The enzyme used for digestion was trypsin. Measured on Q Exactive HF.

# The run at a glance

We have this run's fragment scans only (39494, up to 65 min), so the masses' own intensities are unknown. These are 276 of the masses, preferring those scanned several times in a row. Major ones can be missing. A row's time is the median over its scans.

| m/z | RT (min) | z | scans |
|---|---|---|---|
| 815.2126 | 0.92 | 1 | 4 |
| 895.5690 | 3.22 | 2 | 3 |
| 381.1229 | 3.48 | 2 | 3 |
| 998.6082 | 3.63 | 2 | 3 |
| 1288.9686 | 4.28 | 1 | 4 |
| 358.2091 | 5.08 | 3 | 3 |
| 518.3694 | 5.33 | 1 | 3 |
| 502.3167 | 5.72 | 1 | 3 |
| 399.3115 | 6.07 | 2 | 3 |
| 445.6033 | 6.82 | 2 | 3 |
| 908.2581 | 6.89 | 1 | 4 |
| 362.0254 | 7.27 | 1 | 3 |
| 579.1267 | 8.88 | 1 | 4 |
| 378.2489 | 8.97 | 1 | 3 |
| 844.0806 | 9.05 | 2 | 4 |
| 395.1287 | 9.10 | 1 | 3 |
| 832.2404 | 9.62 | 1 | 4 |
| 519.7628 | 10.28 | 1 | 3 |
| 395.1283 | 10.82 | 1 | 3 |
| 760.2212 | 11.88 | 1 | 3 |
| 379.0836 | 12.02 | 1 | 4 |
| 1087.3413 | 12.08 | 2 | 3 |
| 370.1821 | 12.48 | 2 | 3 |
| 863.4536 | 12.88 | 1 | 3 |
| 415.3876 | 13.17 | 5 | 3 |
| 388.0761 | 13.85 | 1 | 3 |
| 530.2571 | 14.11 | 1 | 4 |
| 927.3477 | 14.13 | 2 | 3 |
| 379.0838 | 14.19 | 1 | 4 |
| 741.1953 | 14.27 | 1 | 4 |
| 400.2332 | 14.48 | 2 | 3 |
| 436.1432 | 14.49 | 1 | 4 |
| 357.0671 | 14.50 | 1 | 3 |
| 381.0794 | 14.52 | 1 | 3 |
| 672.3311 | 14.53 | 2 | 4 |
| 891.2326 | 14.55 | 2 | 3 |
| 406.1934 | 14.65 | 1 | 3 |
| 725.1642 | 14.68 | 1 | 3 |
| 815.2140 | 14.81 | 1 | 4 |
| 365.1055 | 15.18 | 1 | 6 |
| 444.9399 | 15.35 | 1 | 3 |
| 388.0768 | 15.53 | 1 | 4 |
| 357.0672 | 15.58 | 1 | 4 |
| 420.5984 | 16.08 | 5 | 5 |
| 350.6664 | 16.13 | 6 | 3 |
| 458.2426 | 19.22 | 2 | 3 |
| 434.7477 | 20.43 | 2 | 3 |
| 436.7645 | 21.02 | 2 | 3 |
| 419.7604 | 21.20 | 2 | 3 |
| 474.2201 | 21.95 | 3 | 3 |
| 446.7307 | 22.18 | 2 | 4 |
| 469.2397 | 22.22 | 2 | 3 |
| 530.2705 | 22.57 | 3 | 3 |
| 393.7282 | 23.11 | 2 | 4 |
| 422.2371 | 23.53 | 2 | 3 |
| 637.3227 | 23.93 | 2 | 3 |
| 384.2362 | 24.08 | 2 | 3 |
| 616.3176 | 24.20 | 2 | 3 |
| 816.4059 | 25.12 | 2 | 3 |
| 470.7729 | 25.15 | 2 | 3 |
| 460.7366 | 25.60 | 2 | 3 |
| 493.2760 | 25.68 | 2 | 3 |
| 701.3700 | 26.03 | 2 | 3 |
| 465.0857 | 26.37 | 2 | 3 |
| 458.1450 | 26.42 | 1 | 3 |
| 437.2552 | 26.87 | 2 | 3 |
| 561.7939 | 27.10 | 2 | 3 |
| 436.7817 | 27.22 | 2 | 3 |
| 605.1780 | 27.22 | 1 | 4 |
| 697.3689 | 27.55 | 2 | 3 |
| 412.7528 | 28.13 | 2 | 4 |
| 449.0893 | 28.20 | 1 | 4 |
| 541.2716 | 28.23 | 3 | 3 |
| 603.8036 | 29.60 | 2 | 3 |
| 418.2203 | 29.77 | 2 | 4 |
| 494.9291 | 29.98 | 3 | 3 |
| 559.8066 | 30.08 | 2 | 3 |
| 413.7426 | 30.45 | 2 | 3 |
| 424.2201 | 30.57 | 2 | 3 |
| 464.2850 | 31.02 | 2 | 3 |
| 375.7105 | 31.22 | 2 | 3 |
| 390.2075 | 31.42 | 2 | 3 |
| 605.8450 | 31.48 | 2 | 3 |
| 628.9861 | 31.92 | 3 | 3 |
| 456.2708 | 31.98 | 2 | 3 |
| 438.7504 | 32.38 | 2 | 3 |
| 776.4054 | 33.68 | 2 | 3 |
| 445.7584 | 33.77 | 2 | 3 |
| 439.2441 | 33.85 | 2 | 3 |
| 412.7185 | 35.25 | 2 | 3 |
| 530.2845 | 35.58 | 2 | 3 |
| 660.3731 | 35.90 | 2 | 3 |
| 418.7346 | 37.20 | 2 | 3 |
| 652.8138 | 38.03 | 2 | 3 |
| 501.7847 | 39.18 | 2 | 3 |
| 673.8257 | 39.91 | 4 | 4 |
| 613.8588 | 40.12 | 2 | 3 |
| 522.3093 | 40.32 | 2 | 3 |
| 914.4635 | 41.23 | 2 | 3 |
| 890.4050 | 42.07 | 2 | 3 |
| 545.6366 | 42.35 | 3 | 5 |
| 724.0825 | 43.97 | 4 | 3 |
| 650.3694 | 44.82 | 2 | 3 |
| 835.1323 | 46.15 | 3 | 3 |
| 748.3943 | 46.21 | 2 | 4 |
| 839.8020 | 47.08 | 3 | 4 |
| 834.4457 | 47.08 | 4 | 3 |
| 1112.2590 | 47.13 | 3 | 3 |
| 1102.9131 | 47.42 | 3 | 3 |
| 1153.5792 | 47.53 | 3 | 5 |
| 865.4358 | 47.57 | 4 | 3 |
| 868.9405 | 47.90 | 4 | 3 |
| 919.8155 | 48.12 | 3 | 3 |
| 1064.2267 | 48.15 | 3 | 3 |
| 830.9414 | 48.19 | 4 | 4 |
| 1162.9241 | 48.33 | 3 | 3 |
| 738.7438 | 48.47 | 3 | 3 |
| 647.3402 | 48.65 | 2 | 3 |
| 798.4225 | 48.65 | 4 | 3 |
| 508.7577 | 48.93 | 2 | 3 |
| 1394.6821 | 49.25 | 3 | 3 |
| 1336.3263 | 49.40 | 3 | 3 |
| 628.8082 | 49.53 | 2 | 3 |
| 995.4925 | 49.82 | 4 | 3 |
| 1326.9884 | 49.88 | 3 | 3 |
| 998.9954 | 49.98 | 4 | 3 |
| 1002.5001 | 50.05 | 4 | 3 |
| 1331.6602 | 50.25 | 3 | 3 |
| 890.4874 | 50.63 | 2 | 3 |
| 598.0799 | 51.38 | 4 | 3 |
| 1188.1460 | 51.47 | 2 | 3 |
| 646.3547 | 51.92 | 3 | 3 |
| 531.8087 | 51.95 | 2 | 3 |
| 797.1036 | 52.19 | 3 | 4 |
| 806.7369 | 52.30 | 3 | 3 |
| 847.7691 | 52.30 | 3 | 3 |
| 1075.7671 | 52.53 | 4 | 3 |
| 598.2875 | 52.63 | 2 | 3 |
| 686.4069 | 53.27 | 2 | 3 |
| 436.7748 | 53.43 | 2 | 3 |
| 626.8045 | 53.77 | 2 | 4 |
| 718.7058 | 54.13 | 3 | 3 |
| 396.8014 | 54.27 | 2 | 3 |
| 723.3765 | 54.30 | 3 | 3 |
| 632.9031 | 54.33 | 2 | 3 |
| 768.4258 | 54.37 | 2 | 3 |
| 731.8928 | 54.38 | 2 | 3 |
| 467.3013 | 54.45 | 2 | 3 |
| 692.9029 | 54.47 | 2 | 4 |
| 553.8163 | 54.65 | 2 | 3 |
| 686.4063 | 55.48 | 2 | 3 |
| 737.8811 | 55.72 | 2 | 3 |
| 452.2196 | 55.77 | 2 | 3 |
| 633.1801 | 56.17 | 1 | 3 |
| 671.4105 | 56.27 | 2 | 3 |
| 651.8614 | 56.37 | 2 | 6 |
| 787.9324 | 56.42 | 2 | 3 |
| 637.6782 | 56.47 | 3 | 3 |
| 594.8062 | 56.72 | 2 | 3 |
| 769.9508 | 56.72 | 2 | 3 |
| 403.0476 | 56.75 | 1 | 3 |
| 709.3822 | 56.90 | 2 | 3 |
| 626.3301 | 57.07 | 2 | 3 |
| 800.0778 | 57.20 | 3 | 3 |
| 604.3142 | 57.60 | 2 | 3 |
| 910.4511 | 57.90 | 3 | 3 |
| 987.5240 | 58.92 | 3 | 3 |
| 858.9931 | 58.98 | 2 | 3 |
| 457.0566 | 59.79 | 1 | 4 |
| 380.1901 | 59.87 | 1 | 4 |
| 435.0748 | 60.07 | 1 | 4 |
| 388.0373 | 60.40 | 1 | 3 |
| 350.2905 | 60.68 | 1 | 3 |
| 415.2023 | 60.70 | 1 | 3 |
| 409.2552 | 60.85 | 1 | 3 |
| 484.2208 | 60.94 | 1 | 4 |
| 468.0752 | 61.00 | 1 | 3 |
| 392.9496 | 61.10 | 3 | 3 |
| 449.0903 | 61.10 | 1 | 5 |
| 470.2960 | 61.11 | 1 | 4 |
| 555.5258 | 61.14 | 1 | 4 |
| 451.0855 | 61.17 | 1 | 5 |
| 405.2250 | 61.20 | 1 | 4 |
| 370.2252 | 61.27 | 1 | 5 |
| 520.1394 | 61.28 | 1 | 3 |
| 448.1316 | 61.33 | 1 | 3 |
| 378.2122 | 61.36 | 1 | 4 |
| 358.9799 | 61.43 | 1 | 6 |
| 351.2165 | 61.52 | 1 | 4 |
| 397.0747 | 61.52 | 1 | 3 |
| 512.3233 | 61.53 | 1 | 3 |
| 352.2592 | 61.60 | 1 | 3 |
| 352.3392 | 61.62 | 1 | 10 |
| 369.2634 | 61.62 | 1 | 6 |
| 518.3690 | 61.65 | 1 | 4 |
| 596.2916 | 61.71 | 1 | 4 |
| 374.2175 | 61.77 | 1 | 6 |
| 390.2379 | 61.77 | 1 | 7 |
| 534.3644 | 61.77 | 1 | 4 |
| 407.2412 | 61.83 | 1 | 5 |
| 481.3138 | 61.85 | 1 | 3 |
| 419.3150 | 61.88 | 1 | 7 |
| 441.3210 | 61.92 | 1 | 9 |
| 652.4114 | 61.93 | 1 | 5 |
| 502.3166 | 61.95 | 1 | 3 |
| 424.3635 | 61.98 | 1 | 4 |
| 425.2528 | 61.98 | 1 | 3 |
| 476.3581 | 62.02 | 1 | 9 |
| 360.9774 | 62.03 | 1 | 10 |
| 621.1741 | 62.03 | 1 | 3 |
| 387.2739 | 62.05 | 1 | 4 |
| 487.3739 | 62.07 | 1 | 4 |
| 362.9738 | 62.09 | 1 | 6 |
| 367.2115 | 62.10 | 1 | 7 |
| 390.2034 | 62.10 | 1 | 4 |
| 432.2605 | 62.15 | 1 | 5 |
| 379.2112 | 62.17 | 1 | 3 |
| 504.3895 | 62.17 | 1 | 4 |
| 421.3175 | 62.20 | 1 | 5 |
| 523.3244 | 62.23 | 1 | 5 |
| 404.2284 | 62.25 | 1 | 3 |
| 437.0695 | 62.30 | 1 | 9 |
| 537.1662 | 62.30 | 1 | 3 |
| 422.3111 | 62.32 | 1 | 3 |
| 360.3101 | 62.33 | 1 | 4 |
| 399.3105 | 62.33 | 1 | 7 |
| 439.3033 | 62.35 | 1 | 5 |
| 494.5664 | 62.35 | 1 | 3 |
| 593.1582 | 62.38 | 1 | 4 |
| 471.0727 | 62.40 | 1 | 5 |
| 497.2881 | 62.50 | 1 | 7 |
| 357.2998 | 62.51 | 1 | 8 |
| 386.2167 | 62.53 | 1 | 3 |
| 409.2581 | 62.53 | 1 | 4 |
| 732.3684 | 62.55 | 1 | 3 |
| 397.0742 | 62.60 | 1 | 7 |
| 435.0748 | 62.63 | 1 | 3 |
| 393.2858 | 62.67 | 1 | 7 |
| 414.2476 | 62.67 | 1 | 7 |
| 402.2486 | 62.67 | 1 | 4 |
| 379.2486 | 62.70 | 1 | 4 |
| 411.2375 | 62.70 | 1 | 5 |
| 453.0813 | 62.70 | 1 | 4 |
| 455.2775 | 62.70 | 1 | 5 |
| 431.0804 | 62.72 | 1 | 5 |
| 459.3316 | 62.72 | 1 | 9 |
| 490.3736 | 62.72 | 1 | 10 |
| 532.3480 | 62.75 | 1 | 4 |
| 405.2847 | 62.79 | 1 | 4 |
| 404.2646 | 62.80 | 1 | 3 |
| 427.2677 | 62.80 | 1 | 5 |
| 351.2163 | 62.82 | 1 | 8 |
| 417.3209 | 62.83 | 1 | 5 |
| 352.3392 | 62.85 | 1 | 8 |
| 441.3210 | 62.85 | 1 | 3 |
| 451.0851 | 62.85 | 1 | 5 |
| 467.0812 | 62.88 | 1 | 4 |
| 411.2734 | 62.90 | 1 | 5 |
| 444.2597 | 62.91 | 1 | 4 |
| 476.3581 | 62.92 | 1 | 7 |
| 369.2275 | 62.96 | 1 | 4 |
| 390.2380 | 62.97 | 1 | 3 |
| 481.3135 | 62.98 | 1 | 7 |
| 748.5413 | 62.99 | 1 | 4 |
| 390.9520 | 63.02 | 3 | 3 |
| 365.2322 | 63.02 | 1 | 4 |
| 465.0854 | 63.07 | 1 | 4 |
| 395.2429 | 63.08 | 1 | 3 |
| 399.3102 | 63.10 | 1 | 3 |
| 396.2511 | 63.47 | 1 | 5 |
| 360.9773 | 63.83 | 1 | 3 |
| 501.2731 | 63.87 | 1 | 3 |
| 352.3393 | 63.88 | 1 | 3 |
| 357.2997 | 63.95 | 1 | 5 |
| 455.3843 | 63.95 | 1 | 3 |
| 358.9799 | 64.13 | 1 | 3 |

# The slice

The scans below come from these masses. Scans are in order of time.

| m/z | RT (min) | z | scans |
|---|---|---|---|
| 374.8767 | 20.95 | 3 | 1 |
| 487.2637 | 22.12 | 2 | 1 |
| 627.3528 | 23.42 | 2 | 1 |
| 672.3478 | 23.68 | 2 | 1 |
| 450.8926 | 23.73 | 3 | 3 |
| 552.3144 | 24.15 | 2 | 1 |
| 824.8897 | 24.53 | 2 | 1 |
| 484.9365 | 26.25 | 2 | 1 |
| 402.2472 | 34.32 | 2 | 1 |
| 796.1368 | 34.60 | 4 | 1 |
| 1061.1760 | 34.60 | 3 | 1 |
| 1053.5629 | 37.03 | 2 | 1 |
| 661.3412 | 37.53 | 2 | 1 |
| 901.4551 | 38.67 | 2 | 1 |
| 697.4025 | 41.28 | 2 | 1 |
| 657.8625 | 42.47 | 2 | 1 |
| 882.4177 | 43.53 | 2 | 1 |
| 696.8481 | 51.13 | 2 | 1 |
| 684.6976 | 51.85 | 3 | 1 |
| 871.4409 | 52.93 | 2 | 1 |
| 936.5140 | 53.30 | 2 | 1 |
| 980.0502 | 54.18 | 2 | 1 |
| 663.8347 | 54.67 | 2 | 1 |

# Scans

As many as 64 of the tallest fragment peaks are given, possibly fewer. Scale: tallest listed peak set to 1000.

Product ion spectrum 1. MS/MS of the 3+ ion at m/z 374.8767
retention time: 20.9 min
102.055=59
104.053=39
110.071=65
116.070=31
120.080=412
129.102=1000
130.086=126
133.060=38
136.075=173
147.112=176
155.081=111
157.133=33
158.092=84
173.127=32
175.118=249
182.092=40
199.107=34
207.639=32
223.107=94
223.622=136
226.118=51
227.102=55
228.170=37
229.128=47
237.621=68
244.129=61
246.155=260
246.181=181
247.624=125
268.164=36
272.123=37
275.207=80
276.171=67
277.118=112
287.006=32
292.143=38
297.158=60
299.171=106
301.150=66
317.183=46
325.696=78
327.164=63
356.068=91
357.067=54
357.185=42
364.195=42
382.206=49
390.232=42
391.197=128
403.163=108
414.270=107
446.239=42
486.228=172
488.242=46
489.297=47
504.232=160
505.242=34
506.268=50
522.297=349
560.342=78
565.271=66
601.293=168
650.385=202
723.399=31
Peptide: QALSYAVDKK 0.90
Peak labels:
129.102 → y1-H2O
147.112 → y1
136.075 → Imm-Y
130.086 → y1-NH3
275.207 → y2
560.342 → y5
382.206 → b4-H2O
489.297 → y4
390.232 → y3
182.092 → b2-H2O
723.399 → y6

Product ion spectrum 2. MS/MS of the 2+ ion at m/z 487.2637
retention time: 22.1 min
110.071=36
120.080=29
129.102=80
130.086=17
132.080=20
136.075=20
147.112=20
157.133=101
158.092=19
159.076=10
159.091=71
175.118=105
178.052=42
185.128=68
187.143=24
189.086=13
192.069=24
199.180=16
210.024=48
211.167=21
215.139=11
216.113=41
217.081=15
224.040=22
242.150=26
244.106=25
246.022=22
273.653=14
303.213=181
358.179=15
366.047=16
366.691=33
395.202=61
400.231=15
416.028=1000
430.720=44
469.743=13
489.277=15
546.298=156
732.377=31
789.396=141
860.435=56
Peptide: LAGWGADKR 0.99
Peak labels:
303.213 → y2
546.298 → y5
789.396 → y7
175.118 → y1
157.133 → a2
159.091 → Imm-W
185.128 → b2
395.202 → y7++
860.435 → y8
430.720 → y8++
216.113 → int(GW-CO)
366.691 → y6++
732.377 → y6
242.150 → b3
244.106 → int(GW)
158.092 → y1-NH3
358.179 → y6-NH3++
489.277 → y4
400.231 → y3-H2O
273.653 → y5++

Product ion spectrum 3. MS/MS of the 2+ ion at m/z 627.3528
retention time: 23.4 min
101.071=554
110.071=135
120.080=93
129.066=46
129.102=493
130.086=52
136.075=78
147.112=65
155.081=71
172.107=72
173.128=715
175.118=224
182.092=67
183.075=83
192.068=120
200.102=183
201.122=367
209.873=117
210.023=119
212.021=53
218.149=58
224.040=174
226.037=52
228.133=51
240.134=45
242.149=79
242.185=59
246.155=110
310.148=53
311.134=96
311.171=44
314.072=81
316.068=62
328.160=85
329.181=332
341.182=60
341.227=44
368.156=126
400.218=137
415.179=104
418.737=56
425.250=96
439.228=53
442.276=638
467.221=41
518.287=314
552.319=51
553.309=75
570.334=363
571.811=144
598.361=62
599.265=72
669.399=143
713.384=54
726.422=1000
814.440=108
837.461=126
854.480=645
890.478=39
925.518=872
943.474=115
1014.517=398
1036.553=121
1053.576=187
Peptide: SLQAQGVQPVAR 0.99
Peak labels:
726.422 → y7
925.518 → y9
173.128 → a2
854.480 → y8
442.276 → y4
101.071 → Imm-Q
201.122 → b2
570.334 → y5
329.181 → b3
175.118 → y1
1053.576 → y10
200.102 → int(QA)
669.399 → y6
400.218 → b4
837.461 → y8-NH3
1036.553 → y10-NH3
246.155 → y2
425.250 → y4-NH3
328.160 → int(QAQ)
242.149 → int(LQ)
553.309 → y5-NH3
172.107 → int(QA-CO)
228.133 → int(VQ)
311.171 → b3-H2O

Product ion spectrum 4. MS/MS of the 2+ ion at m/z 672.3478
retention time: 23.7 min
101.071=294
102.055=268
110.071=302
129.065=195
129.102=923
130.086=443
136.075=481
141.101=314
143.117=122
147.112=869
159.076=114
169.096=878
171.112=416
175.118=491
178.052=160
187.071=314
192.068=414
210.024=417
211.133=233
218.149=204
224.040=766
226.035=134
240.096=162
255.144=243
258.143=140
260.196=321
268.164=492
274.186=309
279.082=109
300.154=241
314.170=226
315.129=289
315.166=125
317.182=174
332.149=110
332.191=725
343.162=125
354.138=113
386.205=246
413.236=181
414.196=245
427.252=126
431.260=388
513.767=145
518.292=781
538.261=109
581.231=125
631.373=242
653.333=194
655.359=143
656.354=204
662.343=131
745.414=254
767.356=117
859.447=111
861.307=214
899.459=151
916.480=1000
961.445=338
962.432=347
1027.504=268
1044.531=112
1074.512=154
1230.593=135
Peptide: LGEQGNNLSVGQK 0.99
Peak labels:
916.480 → y9
129.102 → y1-H2O
147.112 → y1
518.292 → y5
332.191 → y3
130.086 → y1-NH3
171.112 → b2
431.260 → y4
101.071 → Imm-Q
315.129 → int(GEQ)
1027.504 → y10-NH3
102.055 → Imm-E
745.414 → y7
631.373 → y6
300.154 → b3
899.459 → y9-NH3
513.767 → y10-H2O++
258.143 → y2-NH3
1230.593 → y12
315.166 → y3-NH3
143.117 → a2
1044.531 → y10
859.447 → y8

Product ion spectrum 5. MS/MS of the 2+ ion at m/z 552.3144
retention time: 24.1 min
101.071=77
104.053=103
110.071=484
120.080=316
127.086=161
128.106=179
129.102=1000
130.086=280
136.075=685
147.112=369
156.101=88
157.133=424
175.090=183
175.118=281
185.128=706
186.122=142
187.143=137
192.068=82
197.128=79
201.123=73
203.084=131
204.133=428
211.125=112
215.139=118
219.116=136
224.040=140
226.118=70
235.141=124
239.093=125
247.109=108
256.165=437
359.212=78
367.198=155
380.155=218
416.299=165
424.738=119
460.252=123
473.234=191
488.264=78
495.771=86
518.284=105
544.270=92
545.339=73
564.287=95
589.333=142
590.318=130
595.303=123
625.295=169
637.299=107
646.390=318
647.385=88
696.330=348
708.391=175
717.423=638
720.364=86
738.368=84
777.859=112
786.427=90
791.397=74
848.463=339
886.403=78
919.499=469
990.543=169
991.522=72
Peptide: LAAMATELRK 0.99
Peak labels:
129.102 → y1-H2O
185.128 → b2
717.423 → y6
919.499 → y8
256.165 → b3
157.133 → a2
147.112 → y1
848.463 → y7
646.390 → y5
130.086 → y1-NH3
990.543 → y9
416.299 → y3
460.252 → y8++
424.738 → y7++
104.053 → Imm-M
495.771 → y9++
359.212 → y6++
545.339 → y4

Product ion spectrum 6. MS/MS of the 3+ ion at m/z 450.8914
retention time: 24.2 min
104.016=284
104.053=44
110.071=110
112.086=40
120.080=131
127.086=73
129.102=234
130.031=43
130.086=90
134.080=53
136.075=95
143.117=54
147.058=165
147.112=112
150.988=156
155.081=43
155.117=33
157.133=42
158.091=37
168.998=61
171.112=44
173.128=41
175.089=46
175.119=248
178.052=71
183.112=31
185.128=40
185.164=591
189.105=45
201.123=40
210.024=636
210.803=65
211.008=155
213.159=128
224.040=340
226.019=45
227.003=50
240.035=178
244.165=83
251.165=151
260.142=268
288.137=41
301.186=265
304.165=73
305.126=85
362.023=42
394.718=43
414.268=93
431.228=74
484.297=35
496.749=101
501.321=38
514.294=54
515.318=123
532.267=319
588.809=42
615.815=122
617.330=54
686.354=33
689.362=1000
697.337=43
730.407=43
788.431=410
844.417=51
Peptide: C[+71.0371]IAMGTSDGLRR 0.90
Peak labels:
532.267 → y10++
260.142 → a2
175.119 → y1
147.058 → a1
251.165 → y4++
496.749 → y9++
431.228 → y8++
844.417 → y8-NH3
104.053 → Imm-M
588.809 → y11++
288.137 → b2
112.086 → Imm-R-NH3
501.321 → y4
158.091 → y1-NH3
484.297 → y4-NH3
686.354 → y6-NH3

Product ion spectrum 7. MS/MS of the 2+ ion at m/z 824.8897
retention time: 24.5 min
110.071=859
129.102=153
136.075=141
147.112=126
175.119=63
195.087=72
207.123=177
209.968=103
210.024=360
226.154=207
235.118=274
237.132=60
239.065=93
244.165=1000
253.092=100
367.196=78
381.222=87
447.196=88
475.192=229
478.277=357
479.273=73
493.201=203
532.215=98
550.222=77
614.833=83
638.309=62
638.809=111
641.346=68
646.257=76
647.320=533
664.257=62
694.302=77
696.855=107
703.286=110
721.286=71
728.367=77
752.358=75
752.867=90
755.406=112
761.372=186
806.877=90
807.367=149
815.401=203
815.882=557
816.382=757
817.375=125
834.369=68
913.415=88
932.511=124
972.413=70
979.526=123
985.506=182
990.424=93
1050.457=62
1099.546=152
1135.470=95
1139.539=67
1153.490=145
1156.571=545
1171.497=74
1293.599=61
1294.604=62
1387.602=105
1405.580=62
Peptide: SQYNVAGNEAHSMLK 0.90
Peak labels:
110.071 → Imm-H
816.382 → parent-H2O++ isotope
815.882 → parent-H2O++
1156.571 → y11
475.192 → b4-H2O
493.201 → b4
815.401 → y7
129.102 → y1-H2O
1153.490 → b11-H2O
136.075 → Imm-Y
147.112 → y1
1171.497 → b11
834.369 → b8
1139.539 → y11-NH3

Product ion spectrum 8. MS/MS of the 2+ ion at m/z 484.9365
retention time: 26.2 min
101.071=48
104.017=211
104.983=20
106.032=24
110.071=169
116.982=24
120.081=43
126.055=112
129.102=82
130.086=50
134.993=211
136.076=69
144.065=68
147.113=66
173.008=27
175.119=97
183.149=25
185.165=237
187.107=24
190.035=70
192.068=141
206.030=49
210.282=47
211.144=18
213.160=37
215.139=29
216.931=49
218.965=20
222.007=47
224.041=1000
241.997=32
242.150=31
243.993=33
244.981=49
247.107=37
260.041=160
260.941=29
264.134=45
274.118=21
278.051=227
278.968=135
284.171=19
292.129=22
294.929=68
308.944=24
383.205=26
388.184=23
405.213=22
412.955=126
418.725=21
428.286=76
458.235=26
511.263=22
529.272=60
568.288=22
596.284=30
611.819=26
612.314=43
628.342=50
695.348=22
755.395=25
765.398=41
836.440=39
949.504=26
Peptide: unknown

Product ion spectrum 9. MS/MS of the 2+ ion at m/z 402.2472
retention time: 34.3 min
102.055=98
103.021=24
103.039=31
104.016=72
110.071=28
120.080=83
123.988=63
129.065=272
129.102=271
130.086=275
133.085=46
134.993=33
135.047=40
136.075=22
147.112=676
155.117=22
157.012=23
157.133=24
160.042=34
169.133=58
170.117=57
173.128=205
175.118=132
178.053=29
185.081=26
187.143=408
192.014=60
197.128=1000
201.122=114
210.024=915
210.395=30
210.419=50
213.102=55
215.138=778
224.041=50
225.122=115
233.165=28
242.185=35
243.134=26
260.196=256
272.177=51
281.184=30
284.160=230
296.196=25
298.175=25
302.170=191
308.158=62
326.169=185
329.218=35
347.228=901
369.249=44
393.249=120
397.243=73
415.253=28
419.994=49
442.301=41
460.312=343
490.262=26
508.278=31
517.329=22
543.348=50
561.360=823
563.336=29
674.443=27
Peptide: EITLSIK 0.99
Peak labels:
347.228 → y3
561.360 → y5
215.138 → a2
147.112 → y1
460.312 → y4
130.086 → y1-NH3
129.102 → y1-H2O
260.196 → y2
284.160 → int(TLS-H2O)
173.128 → int(LS-CO)
302.170 → int(TLS)
326.169 → b3-H2O
225.122 → b2-H2O
201.122 → int(LS)
102.055 → a1
272.177 → y5-H2O++
543.348 → y5-H2O
442.301 → y4-H2O
242.185 → y2-H2O
329.218 → y3-H2O
281.184 → y5++
415.253 → int(ITLS)
674.443 → y6
243.134 → b2

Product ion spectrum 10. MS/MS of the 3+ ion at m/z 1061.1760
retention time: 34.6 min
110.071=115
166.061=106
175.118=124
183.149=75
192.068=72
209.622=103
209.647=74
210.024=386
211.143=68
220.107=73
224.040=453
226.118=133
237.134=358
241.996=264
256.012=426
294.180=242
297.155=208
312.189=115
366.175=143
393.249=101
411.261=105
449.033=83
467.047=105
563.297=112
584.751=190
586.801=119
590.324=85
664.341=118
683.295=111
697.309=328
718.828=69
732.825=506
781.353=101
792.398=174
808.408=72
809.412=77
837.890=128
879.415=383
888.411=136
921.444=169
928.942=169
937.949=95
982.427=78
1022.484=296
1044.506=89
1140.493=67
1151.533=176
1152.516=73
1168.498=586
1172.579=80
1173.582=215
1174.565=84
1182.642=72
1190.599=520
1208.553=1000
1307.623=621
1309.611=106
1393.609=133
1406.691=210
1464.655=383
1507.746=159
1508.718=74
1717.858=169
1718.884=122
Peptide: VHEQTYSHGEPQAPLTVVGETEQTGTMVR 0.99
Peak labels:
1208.553 → y11
1307.623 → y12
1168.498 → b10
732.825 → b13++
1464.655 → b13
879.415 → b16-H2O++
237.134 → b2
697.309 → b12++
1022.484 → y9
294.180 → int(PLT-H2O)
1406.691 → y13
297.155 → int(PQA)
584.751 → b10++
1151.533 → y10
792.398 → y7
921.444 → y8
928.942 → b17-H2O++
1717.858 → y16
1507.746 → y14
366.175 → b3
888.411 → b16++
226.118 → int(PQ)
1393.609 → b12
837.890 → b15++
175.118 → y1
664.341 → y6
110.071 → Imm-H
312.189 → int(PLT)
563.297 → y5
411.261 → int(PLTV)
781.353 → b14++
937.949 → b17++
982.427 → b8
183.149 → int(PL-CO)
211.143 → int(PL)

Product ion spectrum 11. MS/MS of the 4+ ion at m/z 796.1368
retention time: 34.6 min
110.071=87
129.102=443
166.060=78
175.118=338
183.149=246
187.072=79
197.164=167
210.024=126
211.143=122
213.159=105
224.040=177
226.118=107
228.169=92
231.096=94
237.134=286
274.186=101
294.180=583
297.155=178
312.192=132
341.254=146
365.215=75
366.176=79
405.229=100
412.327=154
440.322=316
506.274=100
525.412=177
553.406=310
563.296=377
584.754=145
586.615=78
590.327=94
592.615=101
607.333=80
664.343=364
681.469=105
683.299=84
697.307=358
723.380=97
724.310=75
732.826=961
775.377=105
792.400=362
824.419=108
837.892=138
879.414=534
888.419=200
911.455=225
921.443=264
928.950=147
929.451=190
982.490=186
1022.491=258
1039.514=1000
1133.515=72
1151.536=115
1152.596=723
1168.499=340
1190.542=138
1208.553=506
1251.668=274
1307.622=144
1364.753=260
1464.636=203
Same neutral mass as scan 10, in a different charge state and at about the same time. Shared peaks include scan 10's y5, y6, y7, y8, y9, y10, y11 and y12.
Peptide: VHEQTYSHGEPQAPLTVVGETEQTGTMVR 0.99
Peak labels:
732.826 → b13++
294.180 → int(PLT-H2O)
879.414 → b16-H2O++
1208.553 → y11
563.296 → y5
664.343 → y6
792.400 → y7
697.307 → b12++
1168.499 → b10
175.118 → y1
237.134 → b2
921.443 → y8
1022.491 → y9
183.149 → int(PL-CO)
1464.636 → b13
888.419 → b16++
929.451 → b17-H2O++ isotope
297.155 → int(PQA)
928.950 → b17-H2O++
584.754 → b10++
1307.622 → y12
837.892 → b15++
1190.542 → y11-H2O
312.192 → int(PLT)
211.143 → int(PL)
1151.536 → y10
226.118 → int(PQ)
775.377 → y7-NH3
592.615 → b16+++
274.186 → y2
405.229 → y3
506.274 → y4
231.096 → int(ET)
110.071 → Imm-H
187.072 → int(GE)
366.176 → b3
724.310 → b13-NH3++
1133.515 → y10-H2O

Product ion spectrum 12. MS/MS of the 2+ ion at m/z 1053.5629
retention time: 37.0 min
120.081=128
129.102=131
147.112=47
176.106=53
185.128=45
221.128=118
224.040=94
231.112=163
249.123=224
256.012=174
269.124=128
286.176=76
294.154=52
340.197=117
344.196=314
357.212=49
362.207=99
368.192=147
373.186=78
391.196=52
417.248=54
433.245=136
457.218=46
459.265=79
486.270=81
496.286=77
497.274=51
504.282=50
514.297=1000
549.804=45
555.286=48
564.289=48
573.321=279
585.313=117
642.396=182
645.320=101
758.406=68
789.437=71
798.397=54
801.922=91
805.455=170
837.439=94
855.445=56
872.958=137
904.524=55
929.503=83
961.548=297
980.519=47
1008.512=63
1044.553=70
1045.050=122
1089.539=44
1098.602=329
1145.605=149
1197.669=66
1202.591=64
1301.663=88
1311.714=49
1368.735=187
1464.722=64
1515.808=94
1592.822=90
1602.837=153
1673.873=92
Peptide: FTIAASFGNVHGVYKPGNVK 0.99
Peak labels:
514.297 → y5
1098.602 → y10
344.196 → b3-H2O
961.548 → y9
249.123 → b2
1368.735 → y13
642.396 → y6
805.455 → y7
231.112 → b2-H2O
1602.837 → y15
368.192 → int(PGNV)
872.958 → y17++
433.245 → b4
129.102 → y1-H2O
120.081 → Imm-F
269.124 → int(PGN)
1045.050 → parent-NH3++
221.128 → a2
362.207 → b3
837.439 → y16++
1515.808 → y14
1673.873 → y16
801.922 → y15++
1592.822 → b15
1301.663 → b13
929.503 → y18++
486.270 → b5-H2O
286.176 → int(TIA)
1044.553 → parent-H2O++
758.406 → y14++
1197.669 → y11
1464.722 → b14
1202.591 → b12
1008.512 → b10
904.524 → y8
417.248 → y4
294.154 → int(VHG)
497.274 → y5-NH3
504.282 → b5
357.212 → int(TIAA)
1311.714 → y12
564.289 → b11-H2O++
980.519 → a10
147.112 → y1
457.218 → int(HGVY)
549.804 → y10++
185.128 → int(IA)

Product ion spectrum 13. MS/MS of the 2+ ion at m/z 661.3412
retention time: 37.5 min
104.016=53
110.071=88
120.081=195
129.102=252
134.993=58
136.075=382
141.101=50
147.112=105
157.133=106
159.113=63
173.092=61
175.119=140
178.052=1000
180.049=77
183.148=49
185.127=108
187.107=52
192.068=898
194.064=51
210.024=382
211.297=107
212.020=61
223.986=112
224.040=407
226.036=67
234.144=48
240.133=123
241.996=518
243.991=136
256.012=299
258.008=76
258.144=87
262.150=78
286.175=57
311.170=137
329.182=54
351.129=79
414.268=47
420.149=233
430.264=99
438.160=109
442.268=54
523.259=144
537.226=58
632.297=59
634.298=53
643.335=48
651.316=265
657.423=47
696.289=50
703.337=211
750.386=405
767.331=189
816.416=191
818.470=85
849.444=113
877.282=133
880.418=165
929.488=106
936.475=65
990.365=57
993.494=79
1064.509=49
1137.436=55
Peptide: GVTALIAM[Oxidation]TESGR 0.90
Peak labels:
129.102 → a2
703.337 → y7-CH4SO
816.416 → y8-CH4SO
767.331 → y7
880.418 → y8
175.119 → y1
311.170 → b4-H2O
240.133 → b3-H2O
258.144 → b3
993.494 → y9
632.297 → y6-CH4SO
329.182 → b4
442.268 → b5
696.289 → y6
414.268 → a5

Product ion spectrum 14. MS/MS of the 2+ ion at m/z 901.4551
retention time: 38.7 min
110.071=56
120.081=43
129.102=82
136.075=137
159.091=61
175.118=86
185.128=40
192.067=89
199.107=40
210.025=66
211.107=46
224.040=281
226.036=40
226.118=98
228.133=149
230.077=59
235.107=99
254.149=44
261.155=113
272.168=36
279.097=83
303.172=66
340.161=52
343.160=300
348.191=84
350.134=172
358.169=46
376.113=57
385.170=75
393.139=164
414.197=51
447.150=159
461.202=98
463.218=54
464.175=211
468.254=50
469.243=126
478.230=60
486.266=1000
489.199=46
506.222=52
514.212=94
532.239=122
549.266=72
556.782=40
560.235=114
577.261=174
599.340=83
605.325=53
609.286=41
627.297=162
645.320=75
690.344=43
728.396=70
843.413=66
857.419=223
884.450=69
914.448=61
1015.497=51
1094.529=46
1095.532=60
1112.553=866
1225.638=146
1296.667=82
Peptide: LNDYALPTADELPQNK 0.99
Peak labels:
486.266 → y4
1112.553 → y10
343.160 → b3
464.175 → int(NDYA)
577.261 → b5
350.134 → int(DYA)
393.139 → int(NDY)
627.297 → int(PTADEL)
228.133 → b2
1225.638 → y11
136.075 → Imm-Y
469.243 → y4-NH3
560.235 → b5-NH3
261.155 → y2
235.107 → int(YA)
226.118 → int(PQ)
514.212 → int(PTADE)
348.191 → int(YAL)
279.097 → int(DY)
129.102 → y1-H2O
1296.667 → y12
385.170 → int(PTAD)
549.266 → a5
728.396 → y6
843.413 → y7
914.448 → y8
478.230 → a4
1095.532 → y10-NH3
230.077 → int(ND)
463.218 → int(DYAL)
340.161 → int(PQN)
506.222 → b4
1015.497 → y9
468.254 → y4-H2O
489.199 → b4-NH3
211.107 → b2-NH3
690.344 → b6
556.782 → y10++
199.107 → int(PT)
185.128 → int(AL)

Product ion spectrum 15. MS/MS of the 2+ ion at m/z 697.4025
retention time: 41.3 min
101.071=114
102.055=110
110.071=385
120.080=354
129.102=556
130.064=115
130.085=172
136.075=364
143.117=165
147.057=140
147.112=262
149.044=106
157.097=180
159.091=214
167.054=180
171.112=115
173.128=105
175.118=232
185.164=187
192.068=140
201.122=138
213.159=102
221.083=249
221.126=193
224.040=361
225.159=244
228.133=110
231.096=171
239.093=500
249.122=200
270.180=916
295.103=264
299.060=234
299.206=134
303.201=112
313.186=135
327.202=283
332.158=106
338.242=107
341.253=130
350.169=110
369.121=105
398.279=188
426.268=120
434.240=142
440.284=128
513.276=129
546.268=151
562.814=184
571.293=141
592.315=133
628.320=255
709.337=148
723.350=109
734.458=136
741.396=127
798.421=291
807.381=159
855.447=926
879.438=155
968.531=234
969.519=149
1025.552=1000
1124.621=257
Peptide: VGIVGLGGLGHMGVK 0.99
Peak labels:
1025.552 → y11
855.447 → y9
270.180 → b3
129.102 → a2
110.071 → Imm-H
798.421 → y8
327.202 → int(GIVG)
147.112 → y1
1124.621 → y12
628.320 → y6
968.531 → y10
185.164 → int(IV-CO)
562.814 → y12++
157.097 → b2
130.085 → y1-NH3
143.117 → int(GI-CO)
434.240 → y4
571.293 → y5
513.276 → y11++
741.396 → y7
426.268 → b5
171.112 → int(GI)
303.201 → y3
228.133 → int(GLG)
213.159 → int(IV)

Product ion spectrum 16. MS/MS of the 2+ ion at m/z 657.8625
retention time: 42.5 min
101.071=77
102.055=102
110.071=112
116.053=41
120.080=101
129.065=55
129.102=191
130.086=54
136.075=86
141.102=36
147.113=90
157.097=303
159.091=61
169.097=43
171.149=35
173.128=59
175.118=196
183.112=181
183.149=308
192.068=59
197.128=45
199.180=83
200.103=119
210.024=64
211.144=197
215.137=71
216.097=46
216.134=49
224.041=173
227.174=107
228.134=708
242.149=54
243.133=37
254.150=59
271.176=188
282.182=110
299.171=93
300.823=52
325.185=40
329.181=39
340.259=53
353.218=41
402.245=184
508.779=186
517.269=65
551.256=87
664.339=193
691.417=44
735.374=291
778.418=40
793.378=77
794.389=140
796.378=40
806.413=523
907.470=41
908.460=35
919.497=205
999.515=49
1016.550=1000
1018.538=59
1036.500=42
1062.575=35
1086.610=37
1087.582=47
Peptide: VGAAPLAAFDQVR 0.99
Peak labels:
1016.550 → y9
228.134 → b3
806.413 → y7
183.149 → int(PL-CO)
157.097 → b2
735.374 → y6
919.497 → y8
211.144 → int(PL)
175.118 → y1
664.339 → y5
129.102 → a2
271.176 → a4
508.779 → y9++
402.245 → y3
200.103 → int(GAA)
282.182 → int(APL)
120.080 → Imm-F
299.171 → b4
101.071 → Imm-Q
517.269 → y4
129.065 → int(GA)
999.515 → y9-NH3
1087.582 → y10
169.097 → int(AP)
353.218 → int(AAPL)
141.102 → int(AP-CO)

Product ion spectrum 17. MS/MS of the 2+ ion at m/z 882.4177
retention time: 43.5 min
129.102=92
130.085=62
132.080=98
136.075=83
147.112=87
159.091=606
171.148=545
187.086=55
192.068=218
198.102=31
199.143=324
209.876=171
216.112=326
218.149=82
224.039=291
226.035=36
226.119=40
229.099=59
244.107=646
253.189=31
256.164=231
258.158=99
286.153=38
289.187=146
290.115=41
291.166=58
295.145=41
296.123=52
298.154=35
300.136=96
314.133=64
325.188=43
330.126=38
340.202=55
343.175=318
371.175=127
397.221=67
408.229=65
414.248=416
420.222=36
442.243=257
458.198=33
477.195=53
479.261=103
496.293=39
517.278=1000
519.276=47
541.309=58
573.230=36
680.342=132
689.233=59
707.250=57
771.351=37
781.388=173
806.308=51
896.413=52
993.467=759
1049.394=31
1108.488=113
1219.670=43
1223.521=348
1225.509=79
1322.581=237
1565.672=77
Peptide: VVGWVDDPDTYPMAAK 0.99
Peak labels:
517.278 → y5
993.467 → y9
244.107 → int(GW)
159.091 → Imm-W
171.148 → a2
414.248 → a4
1223.521 → y11
216.112 → int(GW-CO)
199.143 → b2
343.175 → int(VGW)
442.243 → b4
1322.581 → y12
256.164 → b3
781.388 → y7
289.187 → y3
680.342 → y6
371.175 → int(PMAA)
1108.488 → y10
258.158 → int(WV-CO)
300.136 → int(PMA)
129.102 → y1-H2O
147.112 → y1
136.075 → Imm-Y
218.149 → y2
1565.672 → y14
314.133 → int(PDT)
130.085 → y1-NH3
229.099 → int(PM)
541.309 → b5
477.195 → int(PDTY)
896.413 → y8
296.123 → int(PDT-H2O)
286.153 → int(WV)
330.126 → int(VDD)
420.222 → y4
458.198 → int(GWVD)

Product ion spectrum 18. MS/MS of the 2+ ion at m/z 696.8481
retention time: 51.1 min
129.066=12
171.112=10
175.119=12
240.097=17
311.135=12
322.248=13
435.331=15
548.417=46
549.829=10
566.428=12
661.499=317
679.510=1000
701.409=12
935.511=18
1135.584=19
Peptide: EQAESFWQVLR 0.90
Peak labels:
1135.584 → y9
935.511 → y7
240.097 → b2-H2O
701.409 → y5
311.135 → b3-H2O
175.119 → y1

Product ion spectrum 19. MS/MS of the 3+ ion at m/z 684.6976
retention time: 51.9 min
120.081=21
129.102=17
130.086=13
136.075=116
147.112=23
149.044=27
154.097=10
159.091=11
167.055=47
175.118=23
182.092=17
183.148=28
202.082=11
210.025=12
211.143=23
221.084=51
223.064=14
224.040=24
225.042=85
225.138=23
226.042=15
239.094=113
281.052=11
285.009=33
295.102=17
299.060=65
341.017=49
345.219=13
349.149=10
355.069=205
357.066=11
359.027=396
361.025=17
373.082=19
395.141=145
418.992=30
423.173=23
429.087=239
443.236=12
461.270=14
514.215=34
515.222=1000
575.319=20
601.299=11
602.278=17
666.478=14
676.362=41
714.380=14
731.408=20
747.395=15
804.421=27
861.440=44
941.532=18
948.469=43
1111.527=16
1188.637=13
Peptide: VGISFNLPLYSGGATNSQVK 0.45; else VGLSFNLPLYSGGATNSQVK 0.45
The I/L forms fit the peaks equally well.
Peak labels, taking the likeliest candidate:
136.075 → Imm-Y
861.440 → y9
948.469 → y10
676.362 → y6
804.421 → y8
147.112 → y1
120.081 → Imm-F
575.319 → y5
731.408 → b7
941.532 → b9
129.102 → a2
1111.527 → y11
747.395 → y7
714.380 → b7-NH3
461.270 → y4
130.086 → y1-NH3
601.299 → b6-NH3

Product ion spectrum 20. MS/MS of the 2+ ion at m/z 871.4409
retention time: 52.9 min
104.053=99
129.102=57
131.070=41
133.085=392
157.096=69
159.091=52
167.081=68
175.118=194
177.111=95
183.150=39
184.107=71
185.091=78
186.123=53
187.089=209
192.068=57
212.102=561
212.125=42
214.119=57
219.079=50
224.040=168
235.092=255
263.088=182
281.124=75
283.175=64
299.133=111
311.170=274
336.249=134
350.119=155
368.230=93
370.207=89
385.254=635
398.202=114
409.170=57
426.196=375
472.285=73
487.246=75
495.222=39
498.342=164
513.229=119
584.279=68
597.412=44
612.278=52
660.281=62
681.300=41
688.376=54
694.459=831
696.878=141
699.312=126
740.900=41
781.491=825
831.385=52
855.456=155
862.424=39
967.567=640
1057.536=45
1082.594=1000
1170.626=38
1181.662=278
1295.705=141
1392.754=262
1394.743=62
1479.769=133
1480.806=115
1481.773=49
Peptide: MMSPNVDWSPVLPIR 0.99
Peak labels:
1082.594 → y9
694.459 → y6
781.491 → y7
967.567 → y8
385.254 → y3
212.102 → int(PN)
426.196 → int(PNVD)
1181.662 → y10
311.170 → int(PNV)
1392.754 → y12
235.092 → a2
175.118 → y1
263.088 → b2
498.342 → y4
350.119 → b3
696.878 → y12++
1295.705 → y11
398.202 → int(SPNV)
299.133 → int(SPN)
104.053 → Imm-M
368.230 → y3-NH3
185.091 → int(SP)
281.124 → int(SPN-H2O)
184.107 → int(PN-CO)
157.096 → int(SP-CO)
167.081 → int(SP-H2O)
660.281 → b6
214.119 → int(NV)
688.376 → y12-NH3++
186.123 → int(NV-CO)
159.091 → Imm-W
612.278 → int(PNVDW)
219.079 → int(MS)
597.412 → y5
862.424 → parent-H2O++

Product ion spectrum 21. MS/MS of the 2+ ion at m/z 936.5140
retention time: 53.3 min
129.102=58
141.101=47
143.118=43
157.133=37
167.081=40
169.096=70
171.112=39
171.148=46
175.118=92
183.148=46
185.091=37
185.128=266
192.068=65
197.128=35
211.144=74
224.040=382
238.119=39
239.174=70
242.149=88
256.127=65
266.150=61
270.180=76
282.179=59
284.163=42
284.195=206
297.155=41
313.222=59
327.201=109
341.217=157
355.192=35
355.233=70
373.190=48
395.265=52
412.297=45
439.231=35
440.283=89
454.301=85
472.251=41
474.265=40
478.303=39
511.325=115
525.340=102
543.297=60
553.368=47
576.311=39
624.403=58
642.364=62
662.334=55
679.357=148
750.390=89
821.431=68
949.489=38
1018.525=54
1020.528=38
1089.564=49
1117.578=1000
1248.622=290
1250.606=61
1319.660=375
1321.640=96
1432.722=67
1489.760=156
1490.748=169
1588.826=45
Peptide: IAVVGIAMPAQAAPYLMR 0.99
Peak labels:
1117.578 → y10
1319.660 → y12
1248.622 → y11
185.128 → b2
284.195 → b3
341.217 → int(VGIA)
1489.760 → y14
679.357 → y5
327.201 → int(AVVG)
175.118 → y1
750.390 → y6
440.283 → b5
242.149 → int(GIA)
270.180 → int(AVV)
169.096 → int(PA)
821.431 → y7
1432.722 → y13
624.403 → b7
662.334 → y5-NH3
373.190 → int(GIAM)
141.101 → int(PA-CO)
553.368 → b6
1588.826 → y15
143.118 → int(AV-CO)
297.155 → int(PAQ)
171.112 → int(AV)
1020.528 → y9
949.489 → y8
157.133 → a2
439.231 → int(PAQAA)

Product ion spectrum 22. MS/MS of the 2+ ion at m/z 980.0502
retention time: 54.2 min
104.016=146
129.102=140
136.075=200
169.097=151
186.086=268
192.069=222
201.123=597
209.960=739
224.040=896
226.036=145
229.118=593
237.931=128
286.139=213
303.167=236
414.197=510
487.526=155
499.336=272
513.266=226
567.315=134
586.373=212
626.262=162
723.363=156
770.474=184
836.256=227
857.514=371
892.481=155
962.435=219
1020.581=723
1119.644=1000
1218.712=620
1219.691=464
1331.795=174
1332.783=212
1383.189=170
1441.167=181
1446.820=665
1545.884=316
Peptide: DLGQVDLVVYSLASPVRK 0.99
Peak labels:
1119.644 → y10
1020.581 → y9
1446.820 → y13
1218.712 → y11
201.123 → a2
229.118 → b2
414.197 → b4
857.514 → y8
1545.884 → y14
499.336 → y4
186.086 → int(GQ)
513.266 → b5
286.139 → b3
586.373 → y5
136.075 → Imm-Y
770.474 → y7
1331.795 → y12
723.363 → b7-H2O
129.102 → y1-H2O

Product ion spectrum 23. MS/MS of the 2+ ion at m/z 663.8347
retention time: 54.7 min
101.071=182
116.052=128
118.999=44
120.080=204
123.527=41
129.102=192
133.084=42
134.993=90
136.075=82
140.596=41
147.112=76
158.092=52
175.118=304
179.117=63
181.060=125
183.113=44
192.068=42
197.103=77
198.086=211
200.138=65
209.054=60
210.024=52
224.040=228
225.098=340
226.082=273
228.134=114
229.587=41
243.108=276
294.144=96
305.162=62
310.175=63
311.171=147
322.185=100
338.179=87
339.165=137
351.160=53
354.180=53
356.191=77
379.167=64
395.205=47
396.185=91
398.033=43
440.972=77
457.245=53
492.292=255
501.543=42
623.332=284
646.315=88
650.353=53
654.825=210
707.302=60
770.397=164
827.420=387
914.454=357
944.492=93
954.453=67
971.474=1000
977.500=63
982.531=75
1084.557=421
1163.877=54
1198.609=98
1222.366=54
Peptide: QNLGSGFMGLFR 0.99
Peak labels:
971.474 → y9
1084.557 → y10
827.420 → y7
914.454 → y8
225.098 → b2-H2O
175.118 → y1
623.332 → y5
243.108 → b2
226.082 → b2-NH3
492.292 → y4
654.825 → parent-H2O++
120.080 → Imm-F
101.071 → a1
770.397 → y6
339.165 → b3-NH3
228.134 → int(NL)
322.185 → y2
1198.609 → y11
396.185 → b4-NH3
338.179 → b3-H2O
356.191 → b3
954.453 → y9-NH3
200.138 → int(NL-CO)
305.162 → y2-NH3
158.092 → y1-NH3
395.205 → b4-H2O

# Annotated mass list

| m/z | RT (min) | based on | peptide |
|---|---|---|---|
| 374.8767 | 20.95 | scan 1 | QALSYAVDKK |
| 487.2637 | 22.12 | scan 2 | LAGWGADKR |
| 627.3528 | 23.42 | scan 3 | SLQAQGVQPVAR |
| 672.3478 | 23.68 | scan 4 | LGEQGNNLSVGQK |
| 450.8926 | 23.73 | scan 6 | C[+71.0371]IAMGTSDGLRR |
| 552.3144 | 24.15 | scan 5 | LAAMATELRK |
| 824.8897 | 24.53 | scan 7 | SQYNVAGNEAHSMLK |
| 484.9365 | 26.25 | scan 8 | unknown |
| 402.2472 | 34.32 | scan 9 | EITLSIK |
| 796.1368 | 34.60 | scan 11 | VHEQTYSHGEPQAPLTVVGETEQTGTMVR |
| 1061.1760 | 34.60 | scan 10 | VHEQTYSHGEPQAPLTVVGETEQTGTMVR |
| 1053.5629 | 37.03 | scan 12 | FTIAASFGNVHGVYKPGNVK |
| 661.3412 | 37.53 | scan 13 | GVTALIAM[Oxidation]TESGR |
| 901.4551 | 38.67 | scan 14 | LNDYALPTADELPQNK |
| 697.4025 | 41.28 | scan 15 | VGIVGLGGLGHMGVK |
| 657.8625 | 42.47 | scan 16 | VGAAPLAAFDQVR |
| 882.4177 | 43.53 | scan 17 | VVGWVDDPDTYPMAAK |
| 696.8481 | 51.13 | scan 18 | EQAESFWQVLR |
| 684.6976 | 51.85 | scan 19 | VGISFNLPLYSGGATNSQVK (I or L uncertain) |
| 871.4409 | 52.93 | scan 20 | MMSPNVDWSPVLPIR |
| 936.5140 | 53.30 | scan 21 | IAVVGIAMPAQAAPYLMR |
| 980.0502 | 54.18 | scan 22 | DLGQVDLVVYSLASPVRK |
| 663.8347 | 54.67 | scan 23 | QNLGSGFMGLFR |